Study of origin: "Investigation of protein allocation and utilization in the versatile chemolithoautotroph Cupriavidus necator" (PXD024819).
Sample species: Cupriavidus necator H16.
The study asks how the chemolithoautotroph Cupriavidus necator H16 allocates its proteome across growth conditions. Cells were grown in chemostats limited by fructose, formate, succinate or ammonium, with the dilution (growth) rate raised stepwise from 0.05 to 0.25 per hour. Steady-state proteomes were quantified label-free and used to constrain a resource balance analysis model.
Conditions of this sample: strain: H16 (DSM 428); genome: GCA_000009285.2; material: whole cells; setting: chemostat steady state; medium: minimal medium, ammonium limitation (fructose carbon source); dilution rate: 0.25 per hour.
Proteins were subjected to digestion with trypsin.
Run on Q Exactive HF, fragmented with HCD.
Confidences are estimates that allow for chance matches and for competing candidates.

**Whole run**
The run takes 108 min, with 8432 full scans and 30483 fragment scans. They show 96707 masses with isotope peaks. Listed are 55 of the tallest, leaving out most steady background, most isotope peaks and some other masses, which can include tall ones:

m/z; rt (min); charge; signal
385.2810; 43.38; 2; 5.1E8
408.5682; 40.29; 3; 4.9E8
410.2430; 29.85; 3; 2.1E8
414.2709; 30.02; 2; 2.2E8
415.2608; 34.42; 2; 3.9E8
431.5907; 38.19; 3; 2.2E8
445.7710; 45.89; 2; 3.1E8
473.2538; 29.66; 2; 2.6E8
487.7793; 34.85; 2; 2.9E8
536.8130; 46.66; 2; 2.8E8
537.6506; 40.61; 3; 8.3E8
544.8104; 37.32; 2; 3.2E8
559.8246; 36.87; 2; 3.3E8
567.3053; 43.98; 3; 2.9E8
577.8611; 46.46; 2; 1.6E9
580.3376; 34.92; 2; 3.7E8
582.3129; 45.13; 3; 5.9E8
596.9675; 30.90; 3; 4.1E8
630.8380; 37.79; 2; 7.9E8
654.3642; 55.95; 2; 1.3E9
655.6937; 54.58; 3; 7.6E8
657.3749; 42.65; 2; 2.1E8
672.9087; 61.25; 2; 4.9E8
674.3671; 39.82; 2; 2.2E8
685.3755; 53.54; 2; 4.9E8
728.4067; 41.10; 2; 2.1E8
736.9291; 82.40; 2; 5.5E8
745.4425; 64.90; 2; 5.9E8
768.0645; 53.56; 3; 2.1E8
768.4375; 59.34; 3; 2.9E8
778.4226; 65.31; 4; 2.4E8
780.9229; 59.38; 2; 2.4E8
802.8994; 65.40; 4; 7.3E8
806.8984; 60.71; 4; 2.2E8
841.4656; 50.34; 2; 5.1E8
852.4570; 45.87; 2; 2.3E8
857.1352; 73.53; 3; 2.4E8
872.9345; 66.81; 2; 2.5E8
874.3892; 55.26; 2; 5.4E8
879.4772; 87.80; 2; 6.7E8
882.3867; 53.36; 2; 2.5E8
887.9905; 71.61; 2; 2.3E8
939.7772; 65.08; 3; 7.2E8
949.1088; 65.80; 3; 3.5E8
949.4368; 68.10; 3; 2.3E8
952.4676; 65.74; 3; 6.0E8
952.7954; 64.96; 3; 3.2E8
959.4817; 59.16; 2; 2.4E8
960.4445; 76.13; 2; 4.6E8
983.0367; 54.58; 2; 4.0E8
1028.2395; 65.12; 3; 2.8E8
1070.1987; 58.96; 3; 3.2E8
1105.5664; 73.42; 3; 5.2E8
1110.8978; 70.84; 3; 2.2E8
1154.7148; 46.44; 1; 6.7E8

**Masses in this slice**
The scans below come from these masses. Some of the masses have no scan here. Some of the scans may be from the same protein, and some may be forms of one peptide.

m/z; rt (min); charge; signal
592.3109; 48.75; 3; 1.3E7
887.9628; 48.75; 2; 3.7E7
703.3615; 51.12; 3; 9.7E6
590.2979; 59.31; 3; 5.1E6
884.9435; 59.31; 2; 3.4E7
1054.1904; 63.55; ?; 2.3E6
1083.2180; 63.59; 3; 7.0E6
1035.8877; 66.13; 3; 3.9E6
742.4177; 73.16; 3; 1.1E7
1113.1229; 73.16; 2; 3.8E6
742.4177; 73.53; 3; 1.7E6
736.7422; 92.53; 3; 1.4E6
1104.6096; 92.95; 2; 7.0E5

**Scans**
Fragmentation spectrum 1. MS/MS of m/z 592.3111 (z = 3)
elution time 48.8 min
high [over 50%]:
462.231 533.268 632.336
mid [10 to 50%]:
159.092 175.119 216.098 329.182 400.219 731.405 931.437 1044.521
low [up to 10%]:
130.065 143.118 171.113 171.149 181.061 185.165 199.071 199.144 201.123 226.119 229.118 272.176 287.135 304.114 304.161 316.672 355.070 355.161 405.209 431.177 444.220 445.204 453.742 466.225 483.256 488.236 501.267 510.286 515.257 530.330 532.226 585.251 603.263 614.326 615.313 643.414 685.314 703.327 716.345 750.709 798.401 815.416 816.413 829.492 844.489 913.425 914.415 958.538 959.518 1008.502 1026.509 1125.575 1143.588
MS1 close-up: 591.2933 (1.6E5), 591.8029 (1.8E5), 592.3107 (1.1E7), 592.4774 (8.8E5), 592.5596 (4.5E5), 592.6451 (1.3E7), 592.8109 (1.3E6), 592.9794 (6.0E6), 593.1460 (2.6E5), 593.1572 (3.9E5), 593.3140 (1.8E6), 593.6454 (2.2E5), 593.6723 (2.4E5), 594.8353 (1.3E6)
Best match: SQLATSDLDLVVAGTER
How sure: almost certain
From: Polyribonucleotide nucleotidyltransferase (pnp, Q0KCT4)
Ions assigned: [(632.336, "y(6)"), (533.268, "y(5)"), (462.231, "y(4)"), (216.098, "b(2)"), (731.405, "y(7)"), (931.437, "b(9)"), (175.119, "y(1)"), (329.182, "b(3)"), (1044.521, "b(10)"), (400.219, "b(4)"), (959.518, "y(9)"), (844.489, "y(8)"), (703.327, "b(7)"), (501.267, "b(5)"), (431.177, "int(SDLD)"), (1026.509, "b(10)-H2O"), (913.425, "b(9)-H2O"), (143.118, "int(VA-CO)"), (405.209, "y(3)"), (816.413, "b(8)"), (171.149, "int(VV-CO)"), (229.118, "int(DL)"), (171.113, "int(VA)"), (444.220, "y(4)-H2O"), (483.256, "b(5)-H2O"), (914.415, "b(9)-NH3"), (1143.588, "b(11)"), (316.672, "y(6)++"), (685.314, "b(7)-H2O"), (515.257, "y(5)-H2O"), (199.071, "b(2)-NH3"), (1125.575, "b(11)-H2O"), (304.114, "int(TSD)"), (798.401, "b(8)-H2O"), (445.204, "y(4)-NH3"), (201.123, "int(DL-CO)"), (304.161, "y(2)"), (199.144, "int(VV)"), (615.313, "y(6)-NH3"), (287.135, "y(2)-NH3"), (614.326, "y(6)-H2O")]

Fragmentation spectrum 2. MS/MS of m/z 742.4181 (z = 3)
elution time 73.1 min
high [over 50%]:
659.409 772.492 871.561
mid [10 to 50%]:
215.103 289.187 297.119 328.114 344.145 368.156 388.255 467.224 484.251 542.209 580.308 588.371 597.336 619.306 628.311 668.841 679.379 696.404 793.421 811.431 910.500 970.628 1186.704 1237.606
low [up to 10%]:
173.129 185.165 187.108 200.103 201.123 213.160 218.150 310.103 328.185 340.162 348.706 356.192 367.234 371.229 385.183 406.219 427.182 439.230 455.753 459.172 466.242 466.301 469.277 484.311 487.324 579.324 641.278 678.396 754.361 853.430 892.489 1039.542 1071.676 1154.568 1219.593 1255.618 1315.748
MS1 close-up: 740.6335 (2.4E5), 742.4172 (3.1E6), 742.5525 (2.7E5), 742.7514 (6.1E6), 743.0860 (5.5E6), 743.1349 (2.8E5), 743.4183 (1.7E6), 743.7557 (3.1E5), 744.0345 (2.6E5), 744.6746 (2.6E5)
Best match: QAGGAVLVDVEDTVVLATVVAAK
How sure: almost certain
From: Polyribonucleotide nucleotidyltransferase (pnp, Q0KCT4)
Ions assigned: [(871.561, "y(9)"), (659.409, "y(7)"), (772.492, "y(8)"), (811.431, "b(9)"), (588.371, "y(6)"), (368.156, "b(5)-NH3"), (467.224, "b(6)-NH3"), (696.404, "b(8)"), (597.336, "b(7)"), (289.187, "y(3)"), (388.255, "y(4)"), (484.251, "b(6)"), (1237.606, "b(13)-H2O"), (970.628, "y(10)"), (215.103, "int(VD)"), (910.500, "b(10)"), (1186.704, "y(12)"), (580.308, "b(7)-NH3"), (297.119, "b(4)-NH3"), (793.421, "b(9)-H2O"), (344.145, "int(DVE)"), (679.379, "b(8)-NH3"), (1315.748, "y(13)"), (487.324, "y(5)"), (218.150, "y(2)"), (1071.676, "y(11)"), (385.183, "b(5)"), (678.396, "b(8)-H2O"), (187.108, "int(VD-CO)"), (579.324, "b(7)-H2O"), (1255.618, "b(13)"), (213.160, "int(VL)"), (459.172, "int(DVED)"), (185.165, "int(VL-CO)"), (1154.568, "b(12)"), (1039.542, "b(11)"), (466.242, "b(6)-H2O"), (201.123, "y(2)-NH3"), (328.185, "int(LVD)"), (892.489, "b(10)-H2O"), (200.103, "b(2)"), (371.229, "y(4)-NH3")]

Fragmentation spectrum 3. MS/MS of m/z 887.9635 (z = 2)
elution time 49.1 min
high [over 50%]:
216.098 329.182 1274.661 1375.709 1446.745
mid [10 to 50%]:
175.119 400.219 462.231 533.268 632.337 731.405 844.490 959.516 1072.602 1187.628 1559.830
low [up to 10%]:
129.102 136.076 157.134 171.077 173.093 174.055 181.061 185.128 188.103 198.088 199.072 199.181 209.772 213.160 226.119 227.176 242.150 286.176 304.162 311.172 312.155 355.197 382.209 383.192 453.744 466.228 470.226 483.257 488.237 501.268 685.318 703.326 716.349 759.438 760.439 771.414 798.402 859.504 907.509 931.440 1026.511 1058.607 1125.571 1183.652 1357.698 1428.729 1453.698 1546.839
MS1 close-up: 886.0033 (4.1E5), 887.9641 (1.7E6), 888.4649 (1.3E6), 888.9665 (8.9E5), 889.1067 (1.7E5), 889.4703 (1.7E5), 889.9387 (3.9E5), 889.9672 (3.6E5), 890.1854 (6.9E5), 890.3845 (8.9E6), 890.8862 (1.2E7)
The same neutral mass as scan 1, at another charge and at about the same time. Shared peaks include scan 1's y(1), y(2), y(4), y(5), y(6), y(7), y(8) and y(9).
Best match: SQLATSDLDLVVAGTER
How sure: almost certain
From: Polyribonucleotide nucleotidyltransferase (pnp, Q0KCT4)
Ions assigned: [(216.098, "b(2)"), (1375.709, "y(13)"), (1274.661, "y(12)"), (1446.745, "y(14)"), (329.182, "b(3)"), (632.337, "y(6)"), (959.516, "y(9)"), (533.268, "y(5)"), (1187.628, "y(11)"), (1072.602, "y(10)"), (844.490, "y(8)"), (731.405, "y(7)"), (1559.830, "y(15)"), (462.231, "y(4)"), (400.219, "b(4)"), (175.119, "y(1)"), (1428.729, "y(14)-H2O"), (501.268, "b(5)"), (483.257, "b(5)-H2O"), (383.192, "b(4)-NH3"), (199.072, "b(2)-NH3"), (1357.698, "y(13)-H2O"), (185.128, "int(LA)"), (312.155, "b(3)-NH3"), (286.176, "int(LAT)"), (771.414, "y(15)-H2O++"), (173.093, "int(AT)"), (931.440, "b(9)"), (311.172, "b(3)-H2O"), (1125.571, "b(11)-H2O"), (157.134, "int(LA-CO)"), (188.103, "a(2)"), (382.209, "b(4)-H2O"), (798.402, "b(8)-H2O"), (304.162, "y(2)"), (685.318, "b(7)-H2O"), (242.150, "int(QL)"), (213.160, "int(LV)"), (198.088, "b(2)-H2O"), (703.326, "b(7)"), (1026.511, "b(10)-H2O")]

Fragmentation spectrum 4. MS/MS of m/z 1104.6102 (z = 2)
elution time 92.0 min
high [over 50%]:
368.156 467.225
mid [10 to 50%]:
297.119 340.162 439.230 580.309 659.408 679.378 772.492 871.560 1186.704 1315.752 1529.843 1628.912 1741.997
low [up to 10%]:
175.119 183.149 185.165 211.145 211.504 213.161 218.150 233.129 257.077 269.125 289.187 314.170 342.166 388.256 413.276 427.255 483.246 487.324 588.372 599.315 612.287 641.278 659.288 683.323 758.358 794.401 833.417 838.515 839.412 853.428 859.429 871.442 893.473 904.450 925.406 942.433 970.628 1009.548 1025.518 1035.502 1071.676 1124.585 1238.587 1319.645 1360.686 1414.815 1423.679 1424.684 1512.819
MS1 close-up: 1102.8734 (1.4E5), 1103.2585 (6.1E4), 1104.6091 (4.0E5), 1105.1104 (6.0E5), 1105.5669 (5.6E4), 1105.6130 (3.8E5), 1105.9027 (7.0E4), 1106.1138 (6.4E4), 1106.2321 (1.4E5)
Relative to scan 2, this peptide measures about 17.03 Da lighter. Shared peaks include that scan's y(6), y(7), y(8), y(9), y(10), y(11), y(12) and y(13). Moved by the same mass: scan 2's b(5) to 368.156, b(6) to 467.225, b(7) to 580.309, b(8) to 679.378, b(9) to 794.401.
Best match: [Gln->pyro-Glu]-QAGGAVLVDVEDTVVLATVVAAK
How sure: almost certain
From: Polyribonucleotide nucleotidyltransferase (pnp, Q0KCT4)
Ions assigned: [(467.225, "b(6)"), (368.156, "b(5)"), (1529.843, "y(15)"), (580.309, "b(7)"), (439.230, "a(6)"), (1628.912, "y(16)"), (297.119, "b(4)"), (1741.997, "y(17)"), (1315.752, "y(13)"), (679.378, "b(8)"), (340.162, "a(5)"), (871.560, "y(9)"), (772.492, "y(8)"), (1186.704, "y(12)"), (659.408, "y(7)"), (1414.815, "y(14)"), (588.372, "y(6)"), (388.256, "y(4)"), (289.187, "y(3)"), (970.628, "y(10)"), (1071.676, "y(11)"), (1319.645, "b(14)-H2O"), (893.473, "b(10)"), (487.324, "y(5)"), (269.125, "a(4)"), (213.161, "int(VL)"), (427.255, "int(VLVD)"), (413.276, "int(TVVL)"), (218.150, "y(2)"), (314.170, "int(VDV)"), (794.401, "b(9)"), (185.165, "int(VL-CO)"), (1512.819, "y(15)-NH3"), (1238.587, "b(13)")]

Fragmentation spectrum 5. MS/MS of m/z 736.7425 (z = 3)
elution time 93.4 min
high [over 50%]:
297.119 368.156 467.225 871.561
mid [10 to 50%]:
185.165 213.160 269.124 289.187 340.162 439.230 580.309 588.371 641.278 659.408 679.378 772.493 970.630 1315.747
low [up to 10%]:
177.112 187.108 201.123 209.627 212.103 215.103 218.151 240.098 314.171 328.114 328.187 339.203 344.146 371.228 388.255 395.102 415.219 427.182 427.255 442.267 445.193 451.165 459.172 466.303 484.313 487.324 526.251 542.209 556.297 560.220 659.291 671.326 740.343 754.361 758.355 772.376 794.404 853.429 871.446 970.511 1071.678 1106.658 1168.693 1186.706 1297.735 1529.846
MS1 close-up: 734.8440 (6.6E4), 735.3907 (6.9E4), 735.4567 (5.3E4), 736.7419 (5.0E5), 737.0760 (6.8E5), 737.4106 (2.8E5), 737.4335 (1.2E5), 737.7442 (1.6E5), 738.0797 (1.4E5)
Same neutral mass as scan 4, in a different charge state. Recurring here: that scan's y(7), y(8), y(9), y(10), y(11), y(12), y(13) and y(15).
Best match: [Gln->pyro-Glu]-QAGGAVLVDVEDTVVLATVVAAK
How sure: almost certain
From: Polyribonucleotide nucleotidyltransferase (pnp, Q0KCT4)
Ions assigned: [(368.156, "b(5)"), (467.225, "b(6)"), (297.119, "b(4)"), (871.561, "y(9)"), (772.493, "y(8)"), (659.408, "y(7)"), (580.309, "b(7)"), (439.230, "a(6)"), (340.162, "a(5)"), (588.371, "y(6)"), (185.165, "int(VL-CO)"), (289.187, "y(3)"), (213.160, "int(VL)"), (970.630, "y(10)"), (1315.747, "y(13)"), (679.378, "b(8)"), (269.124, "a(4)"), (187.108, "int(VD-CO)"), (328.187, "int(LVD)"), (388.255, "y(4)"), (1186.706, "y(12)"), (1071.678, "y(11)"), (427.255, "int(VLVD)"), (487.324, "y(5)"), (215.103, "int(VD)"), (344.146, "int(DVE)"), (218.151, "y(2)"), (1529.846, "y(15)"), (201.123, "y(2)-NH3"), (314.171, "int(VDV)"), (459.172, "int(DVED)"), (1297.735, "y(13)-H2O"), (240.098, "b(3)"), (794.404, "b(9)"), (371.228, "y(4)-NH3"), (1168.693, "y(12)-H2O"), (415.219, "int(DTVV)"), (445.193, "int(VEDT)"), (212.103, "a(3)")]

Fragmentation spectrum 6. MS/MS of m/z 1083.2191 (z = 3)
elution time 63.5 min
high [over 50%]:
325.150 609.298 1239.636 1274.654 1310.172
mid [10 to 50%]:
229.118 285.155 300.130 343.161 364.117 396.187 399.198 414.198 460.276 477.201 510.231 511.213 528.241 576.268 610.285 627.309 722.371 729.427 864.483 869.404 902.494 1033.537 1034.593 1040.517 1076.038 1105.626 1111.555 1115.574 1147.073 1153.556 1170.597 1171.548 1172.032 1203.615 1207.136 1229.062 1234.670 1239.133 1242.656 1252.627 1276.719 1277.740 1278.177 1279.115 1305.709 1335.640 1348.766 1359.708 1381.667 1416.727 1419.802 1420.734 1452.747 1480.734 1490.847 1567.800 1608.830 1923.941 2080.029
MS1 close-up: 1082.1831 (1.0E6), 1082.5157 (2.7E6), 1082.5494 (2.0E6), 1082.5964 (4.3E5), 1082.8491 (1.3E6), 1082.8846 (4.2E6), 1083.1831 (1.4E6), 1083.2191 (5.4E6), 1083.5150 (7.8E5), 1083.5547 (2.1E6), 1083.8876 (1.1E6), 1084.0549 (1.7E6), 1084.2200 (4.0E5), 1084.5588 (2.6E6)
Best match: EVNANVAAALAAAGVEADKVEVGNIM[Oxidation]FDLEAK selected as M+2
How sure: almost certain
From: Polyribonucleotide nucleotidyltransferase (pnp, Q0KCT4)
Ions assigned: [(1310.172, "y(26)++"), (1239.636, "y(24)++ isotope"), (325.150, "b(3)-H2O"), (1274.654, "y(25)++"), (609.298, "b(6)-H2O"), (627.309, "b(6)"), (1239.133, "y(24)++"), (343.161, "b(3)"), (1147.073, "y(22)++"), (1278.177, "y(26)-CH4SO++"), (1153.556, "y(10)"), (1203.615, "y(23)++"), (528.241, "b(5)"), (396.187, "b(4)-H2O"), (1416.727, "y(28)++"), (610.285, "b(6)-NH3"), (1381.667, "y(12)"), (460.276, "y(4)"), (1359.708, "y(27)++"), (1111.555, "y(21)++"), (414.198, "b(4)"), (511.213, "b(5)-NH3"), (300.130, "int(NAN)"), (510.231, "b(5)-H2O"), (229.118, "b(2)"), (1252.627, "y(11)"), (399.198, "int(VNAN)"), (1040.517, "y(19)++"), (1480.734, "y(13)"), (1076.038, "y(20)++"), (1242.656, "y(25)-CH4SO++"), (1608.830, "y(14)"), (285.155, "int(VNA)"), (869.404, "y(7)"), (722.371, "y(6)"), (1207.136, "y(24)-CH4SO++"), (2080.029, "y(19)"), (1923.941, "y(17)")]

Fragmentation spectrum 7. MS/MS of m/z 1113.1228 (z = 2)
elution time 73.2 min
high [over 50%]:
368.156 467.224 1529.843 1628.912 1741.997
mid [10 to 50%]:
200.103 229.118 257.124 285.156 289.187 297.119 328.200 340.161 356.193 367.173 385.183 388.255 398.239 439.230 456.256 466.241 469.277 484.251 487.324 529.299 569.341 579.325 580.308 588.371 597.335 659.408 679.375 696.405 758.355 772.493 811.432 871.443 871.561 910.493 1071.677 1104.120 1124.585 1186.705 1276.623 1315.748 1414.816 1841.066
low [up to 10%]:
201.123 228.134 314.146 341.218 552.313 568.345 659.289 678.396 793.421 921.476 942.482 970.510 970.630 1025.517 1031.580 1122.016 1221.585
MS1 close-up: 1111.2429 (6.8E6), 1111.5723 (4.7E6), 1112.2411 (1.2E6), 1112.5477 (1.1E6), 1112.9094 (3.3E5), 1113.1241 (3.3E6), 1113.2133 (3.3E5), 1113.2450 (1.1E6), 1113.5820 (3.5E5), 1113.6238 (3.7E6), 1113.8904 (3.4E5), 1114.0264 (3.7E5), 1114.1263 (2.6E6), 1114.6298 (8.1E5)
The same neutral mass as scan 2, in a different charge state and at about the same time. Recurring here: that scan's y(6), y(7), y(8), y(9), y(10), y(11), y(12) and y(13).
Best match: QAGGAVLVDVEDTVVLATVVAAK
How sure: almost certain
From: Polyribonucleotide nucleotidyltransferase (pnp, Q0KCT4)
Ions assigned: [(1529.843, "y(15)"), (368.156, "b(5)-NH3"), (467.224, "b(6)-NH3"), (1628.912, "y(16)"), (1741.997, "y(17)"), (1315.748, "y(13)"), (484.251, "b(6)"), (580.308, "b(7)-NH3"), (385.183, "b(5)"), (297.119, "b(4)-NH3"), (597.335, "b(7)"), (1104.120, "precursor-H2O++"), (1414.816, "y(14)"), (257.124, "b(3)"), (1186.705, "y(12)"), (659.408, "y(7)"), (772.493, "y(8)"), (871.561, "y(9)"), (588.371, "y(6)"), (388.255, "y(4)"), (289.187, "y(3)"), (696.405, "b(8)"), (811.432, "b(9)"), (456.256, "a(6)"), (1841.066, "y(18)"), (1071.677, "y(11)"), (910.493, "b(10)"), (200.103, "b(2)"), (285.156, "int(GGAV)"), (367.173, "b(5)-H2O"), (679.375, "b(8)-NH3"), (569.341, "a(7)"), (487.324, "y(5)"), (466.241, "b(6)-H2O"), (579.325, "b(7)-H2O"), (229.118, "int(VE)"), (970.630, "y(10)"), (314.146, "b(4)"), (793.421, "b(9)-H2O"), (341.218, "int(GAVL)"), (678.396, "b(8)-H2O"), (201.123, "y(2)-NH3"), (228.134, "int(GAV)")]

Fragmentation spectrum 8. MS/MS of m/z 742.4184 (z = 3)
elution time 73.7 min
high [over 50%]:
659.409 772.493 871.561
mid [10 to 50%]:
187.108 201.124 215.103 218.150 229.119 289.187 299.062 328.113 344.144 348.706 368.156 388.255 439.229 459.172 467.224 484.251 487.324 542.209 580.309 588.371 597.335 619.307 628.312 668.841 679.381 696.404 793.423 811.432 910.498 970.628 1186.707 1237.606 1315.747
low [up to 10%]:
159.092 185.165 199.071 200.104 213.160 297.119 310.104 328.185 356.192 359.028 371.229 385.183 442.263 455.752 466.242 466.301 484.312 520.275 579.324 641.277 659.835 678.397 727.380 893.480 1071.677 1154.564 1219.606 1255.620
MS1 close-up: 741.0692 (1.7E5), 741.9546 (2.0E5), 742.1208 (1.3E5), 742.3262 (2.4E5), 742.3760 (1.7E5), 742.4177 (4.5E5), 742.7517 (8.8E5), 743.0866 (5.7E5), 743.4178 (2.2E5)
Same precursor as scan 2. Shared peaks include scan 2's y(6), y(7), y(8), y(9), y(10), y(11), y(12) and y(13).
Best match: QAGGAVLVDVEDTVVLATVVAAK
How sure: almost certain
From: Polyribonucleotide nucleotidyltransferase (pnp, Q0KCT4)
Ions assigned: [(871.561, "y(9)"), (659.409, "y(7)"), (772.493, "y(8)"), (811.432, "b(9)"), (588.371, "y(6)"), (368.156, "b(5)-NH3"), (467.224, "b(6)-NH3"), (696.404, "b(8)"), (597.335, "b(7)"), (289.187, "y(3)"), (484.251, "b(6)"), (970.628, "y(10)"), (388.255, "y(4)"), (910.498, "b(10)"), (1237.606, "b(13)-H2O"), (580.309, "b(7)-NH3"), (215.103, "int(VD)"), (201.124, "y(2)-NH3"), (1186.707, "y(12)"), (229.119, "int(VE)"), (487.324, "y(5)"), (793.423, "b(9)-H2O"), (344.144, "int(DVE)"), (679.381, "b(8)-NH3"), (1315.747, "y(13)"), (187.108, "int(VD-CO)"), (218.150, "y(2)"), (459.172, "int(DVED)"), (297.119, "b(4)-NH3"), (1071.677, "y(11)"), (213.160, "int(VL)"), (1154.564, "b(12)"), (185.165, "int(VL-CO)"), (1255.620, "b(13)"), (385.183, "b(5)"), (200.104, "b(2)"), (579.324, "b(7)-H2O"), (678.397, "b(8)-H2O"), (893.480, "b(10)-NH3"), (328.185, "int(LVD)"), (466.242, "b(6)-H2O"), (371.229, "y(4)-NH3")]

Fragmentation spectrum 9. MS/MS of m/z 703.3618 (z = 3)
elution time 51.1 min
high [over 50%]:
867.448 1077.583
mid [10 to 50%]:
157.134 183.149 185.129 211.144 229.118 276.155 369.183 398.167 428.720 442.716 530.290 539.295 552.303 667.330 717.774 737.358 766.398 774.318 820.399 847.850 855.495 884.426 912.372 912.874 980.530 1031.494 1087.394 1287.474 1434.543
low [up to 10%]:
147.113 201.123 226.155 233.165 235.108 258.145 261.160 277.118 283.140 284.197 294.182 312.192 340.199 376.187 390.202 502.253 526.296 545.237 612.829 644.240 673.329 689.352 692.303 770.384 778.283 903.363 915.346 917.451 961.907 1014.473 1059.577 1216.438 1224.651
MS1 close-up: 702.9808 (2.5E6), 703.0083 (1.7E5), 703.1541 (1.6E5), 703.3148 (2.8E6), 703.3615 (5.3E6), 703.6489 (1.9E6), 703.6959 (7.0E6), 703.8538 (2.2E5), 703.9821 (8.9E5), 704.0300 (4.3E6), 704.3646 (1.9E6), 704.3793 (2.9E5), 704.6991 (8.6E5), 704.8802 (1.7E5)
Best match: NPKPGQDFFPLTVDYIEK
How sure: almost certain
From: Polyribonucleotide nucleotidyltransferase (pnp, Q0KCT4)
Ions assigned: [(1077.583, "y(9)"), (867.448, "y(7)"), (884.426, "b(8)"), (539.295, "y(9)++"), (737.358, "b(7)"), (183.149, "int(PL-CO)"), (1031.494, "b(9)"), (980.530, "y(8)"), (766.398, "y(6)"), (552.303, "y(4)"), (211.144, "int(PL)"), (667.330, "y(5)"), (369.183, "b(7)++"), (530.290, "y(9)-H2O++"), (442.716, "b(8)++"), (398.167, "int(PGQD)"), (276.155, "y(2)"), (201.123, "int(TV)"), (689.352, "int(PLTVDY)"), (312.192, "int(PLT)"), (545.237, "int(PGQDF)"), (1224.651, "y(10)"), (147.113, "y(1)"), (340.199, "b(3)"), (1014.473, "b(9)-NH3"), (226.155, "int(PK)"), (692.303, "int(PGQDFF)"), (612.829, "y(10)++"), (1059.577, "y(9)-H2O"), (770.384, "b(14)-NH3++"), (258.145, "y(2)-H2O"), (294.182, "int(PLT-H2O)"), (283.140, "int(PGQ)")]

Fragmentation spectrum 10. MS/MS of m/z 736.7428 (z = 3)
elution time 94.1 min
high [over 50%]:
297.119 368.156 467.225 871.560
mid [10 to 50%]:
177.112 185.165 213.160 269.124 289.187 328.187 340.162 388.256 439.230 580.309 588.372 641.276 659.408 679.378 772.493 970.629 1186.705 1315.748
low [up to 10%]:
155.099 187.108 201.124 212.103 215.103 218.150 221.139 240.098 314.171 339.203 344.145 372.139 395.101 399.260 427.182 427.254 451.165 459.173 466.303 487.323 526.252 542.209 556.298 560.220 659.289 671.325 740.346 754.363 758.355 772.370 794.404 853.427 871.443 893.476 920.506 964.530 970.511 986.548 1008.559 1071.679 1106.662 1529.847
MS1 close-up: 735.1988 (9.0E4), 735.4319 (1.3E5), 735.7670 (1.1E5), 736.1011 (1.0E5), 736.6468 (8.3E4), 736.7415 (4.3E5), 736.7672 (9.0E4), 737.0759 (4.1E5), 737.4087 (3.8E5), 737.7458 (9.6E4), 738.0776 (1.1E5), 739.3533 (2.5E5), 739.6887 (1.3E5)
The same neutral mass as scan 4, in a different charge state, but 2 min later. Recurring here: scan 4's y(7), y(8), y(9), y(10), y(11), y(12), y(13) and y(15).
Best match: [Gln->pyro-Glu]-QAGGAVLVDVEDTVVLATVVAAK
How sure: almost certain
From: Polyribonucleotide nucleotidyltransferase (pnp, Q0KCT4)
Ions assigned: [(368.156, "b(5)"), (467.225, "b(6)"), (297.119, "b(4)"), (871.560, "y(9)"), (659.408, "y(7)"), (772.493, "y(8)"), (340.162, "a(5)"), (439.230, "a(6)"), (580.309, "b(7)"), (588.372, "y(6)"), (185.165, "int(VL-CO)"), (269.124, "a(4)"), (289.187, "y(3)"), (970.629, "y(10)"), (328.187, "int(LVD)"), (388.256, "y(4)"), (213.160, "int(VL)"), (679.378, "b(8)"), (1315.748, "y(13)"), (1186.705, "y(12)"), (215.103, "int(VD)"), (1071.679, "y(11)"), (187.108, "int(VD-CO)"), (427.254, "int(VLVD)"), (487.323, "y(5)"), (344.145, "int(DVE)"), (1529.847, "y(15)"), (212.103, "a(3)"), (218.150, "y(2)"), (314.171, "int(VDV)"), (459.173, "int(DVED)"), (893.476, "b(10)"), (201.124, "y(2)-NH3"), (794.404, "b(9)"), (240.098, "b(3)")]

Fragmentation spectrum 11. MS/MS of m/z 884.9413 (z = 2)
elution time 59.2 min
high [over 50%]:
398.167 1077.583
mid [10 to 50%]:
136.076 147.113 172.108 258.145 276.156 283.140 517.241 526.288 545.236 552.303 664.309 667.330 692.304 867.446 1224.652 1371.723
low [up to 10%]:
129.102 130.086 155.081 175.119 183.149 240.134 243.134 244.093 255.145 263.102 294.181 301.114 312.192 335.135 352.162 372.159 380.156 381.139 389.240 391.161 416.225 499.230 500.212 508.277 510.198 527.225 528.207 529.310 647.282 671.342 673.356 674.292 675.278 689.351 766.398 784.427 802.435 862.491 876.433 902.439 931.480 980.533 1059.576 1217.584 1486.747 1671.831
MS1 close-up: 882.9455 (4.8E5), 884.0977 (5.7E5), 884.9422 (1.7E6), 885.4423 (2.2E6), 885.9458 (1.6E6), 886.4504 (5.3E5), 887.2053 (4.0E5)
Against scan 9, the neutral mass is about 339.20 Da lighter. Shared peaks include that scan's y(2), y(4), y(5), y(6), y(7), y(8), y(9) and y(10). Shifted by that mass: that scan's b(7) to 398.167 (b(4) here), b(8) to 545.236 (b(5) here), b(9) to 692.304 (b(6) here).
Best match: PGQDFFPLTVDYIEK
How sure: almost certain
From: Polyribonucleotide nucleotidyltransferase (pnp, Q0KCT4)
Ions assigned: [(1077.583, "y(9)"), (398.167, "b(4)"), (283.140, "b(3)"), (1224.652, "y(10)"), (545.236, "b(5)"), (692.304, "b(6)"), (552.303, "y(4)"), (664.309, "a(6)"), (667.330, "y(5)"), (517.241, "a(5)"), (867.446, "y(7)"), (276.156, "y(2)"), (136.076, "Imm-Y"), (1371.723, "y(11)"), (258.145, "y(2)-H2O"), (147.113, "y(1)"), (526.288, "int(PLTVD)"), (380.156, "b(4)-H2O"), (1486.747, "y(12)"), (689.351, "int(PLTVDY)"), (129.102, "y(1)-H2O"), (766.398, "y(6)"), (155.081, "b(2)"), (1217.584, "b(11)"), (255.145, "a(3)"), (301.114, "int(GQD)"), (528.207, "b(5)-NH3"), (389.240, "y(3)"), (130.086, "y(1)-NH3"), (244.093, "int(QD)"), (675.278, "b(6)-NH3"), (381.139, "b(4)-NH3"), (527.225, "b(5)-H2O"), (980.533, "y(8)"), (391.161, "int(QDF)"), (1671.831, "y(14)"), (1059.576, "y(9)-H2O"), (312.192, "int(PLT)"), (876.433, "precursor-NH3++"), (294.181, "int(PLT-H2O)"), (902.439, "b(8)"), (674.292, "b(6)-H2O"), (243.134, "int(IE)"), (263.102, "int(DF)")]

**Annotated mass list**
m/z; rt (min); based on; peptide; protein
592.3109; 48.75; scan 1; SQLATSDLDLVVAGTER; pnp
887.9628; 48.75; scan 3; SQLATSDLDLVVAGTER; pnp
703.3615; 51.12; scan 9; NPKPGQDFFPLTVDYIEK; pnp
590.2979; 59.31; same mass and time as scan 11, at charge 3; PGQDFFPLTVDYIEK; pnp
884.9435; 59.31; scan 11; PGQDFFPLTVDYIEK; pnp
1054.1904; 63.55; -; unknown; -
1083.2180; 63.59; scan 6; EVNANVAAALAAAGVEADKVEVGNIM[Oxidation]FDLEAK selected as M+2; pnp
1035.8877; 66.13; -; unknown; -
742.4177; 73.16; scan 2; QAGGAVLVDVEDTVVLATVVAAK; pnp
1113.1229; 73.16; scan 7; QAGGAVLVDVEDTVVLATVVAAK; pnp
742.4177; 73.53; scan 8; QAGGAVLVDVEDTVVLATVVAAK; pnp
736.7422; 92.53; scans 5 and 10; [Gln->pyro-Glu]-QAGGAVLVDVEDTVVLATVVAAK; pnp
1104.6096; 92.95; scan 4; [Gln->pyro-Glu]-QAGGAVLVDVEDTVVLATVVAAK; pnp

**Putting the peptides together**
- Scans 1, 2, 3, 4, 5, 6, 7, 8, 9, 10 and 11: 5 peptides of Polyribonucleotide nucleotidyltransferase (pnp, Q0KCT4). These scans cover residues 28-68, 170-186 and 274-305 of its 723 residues.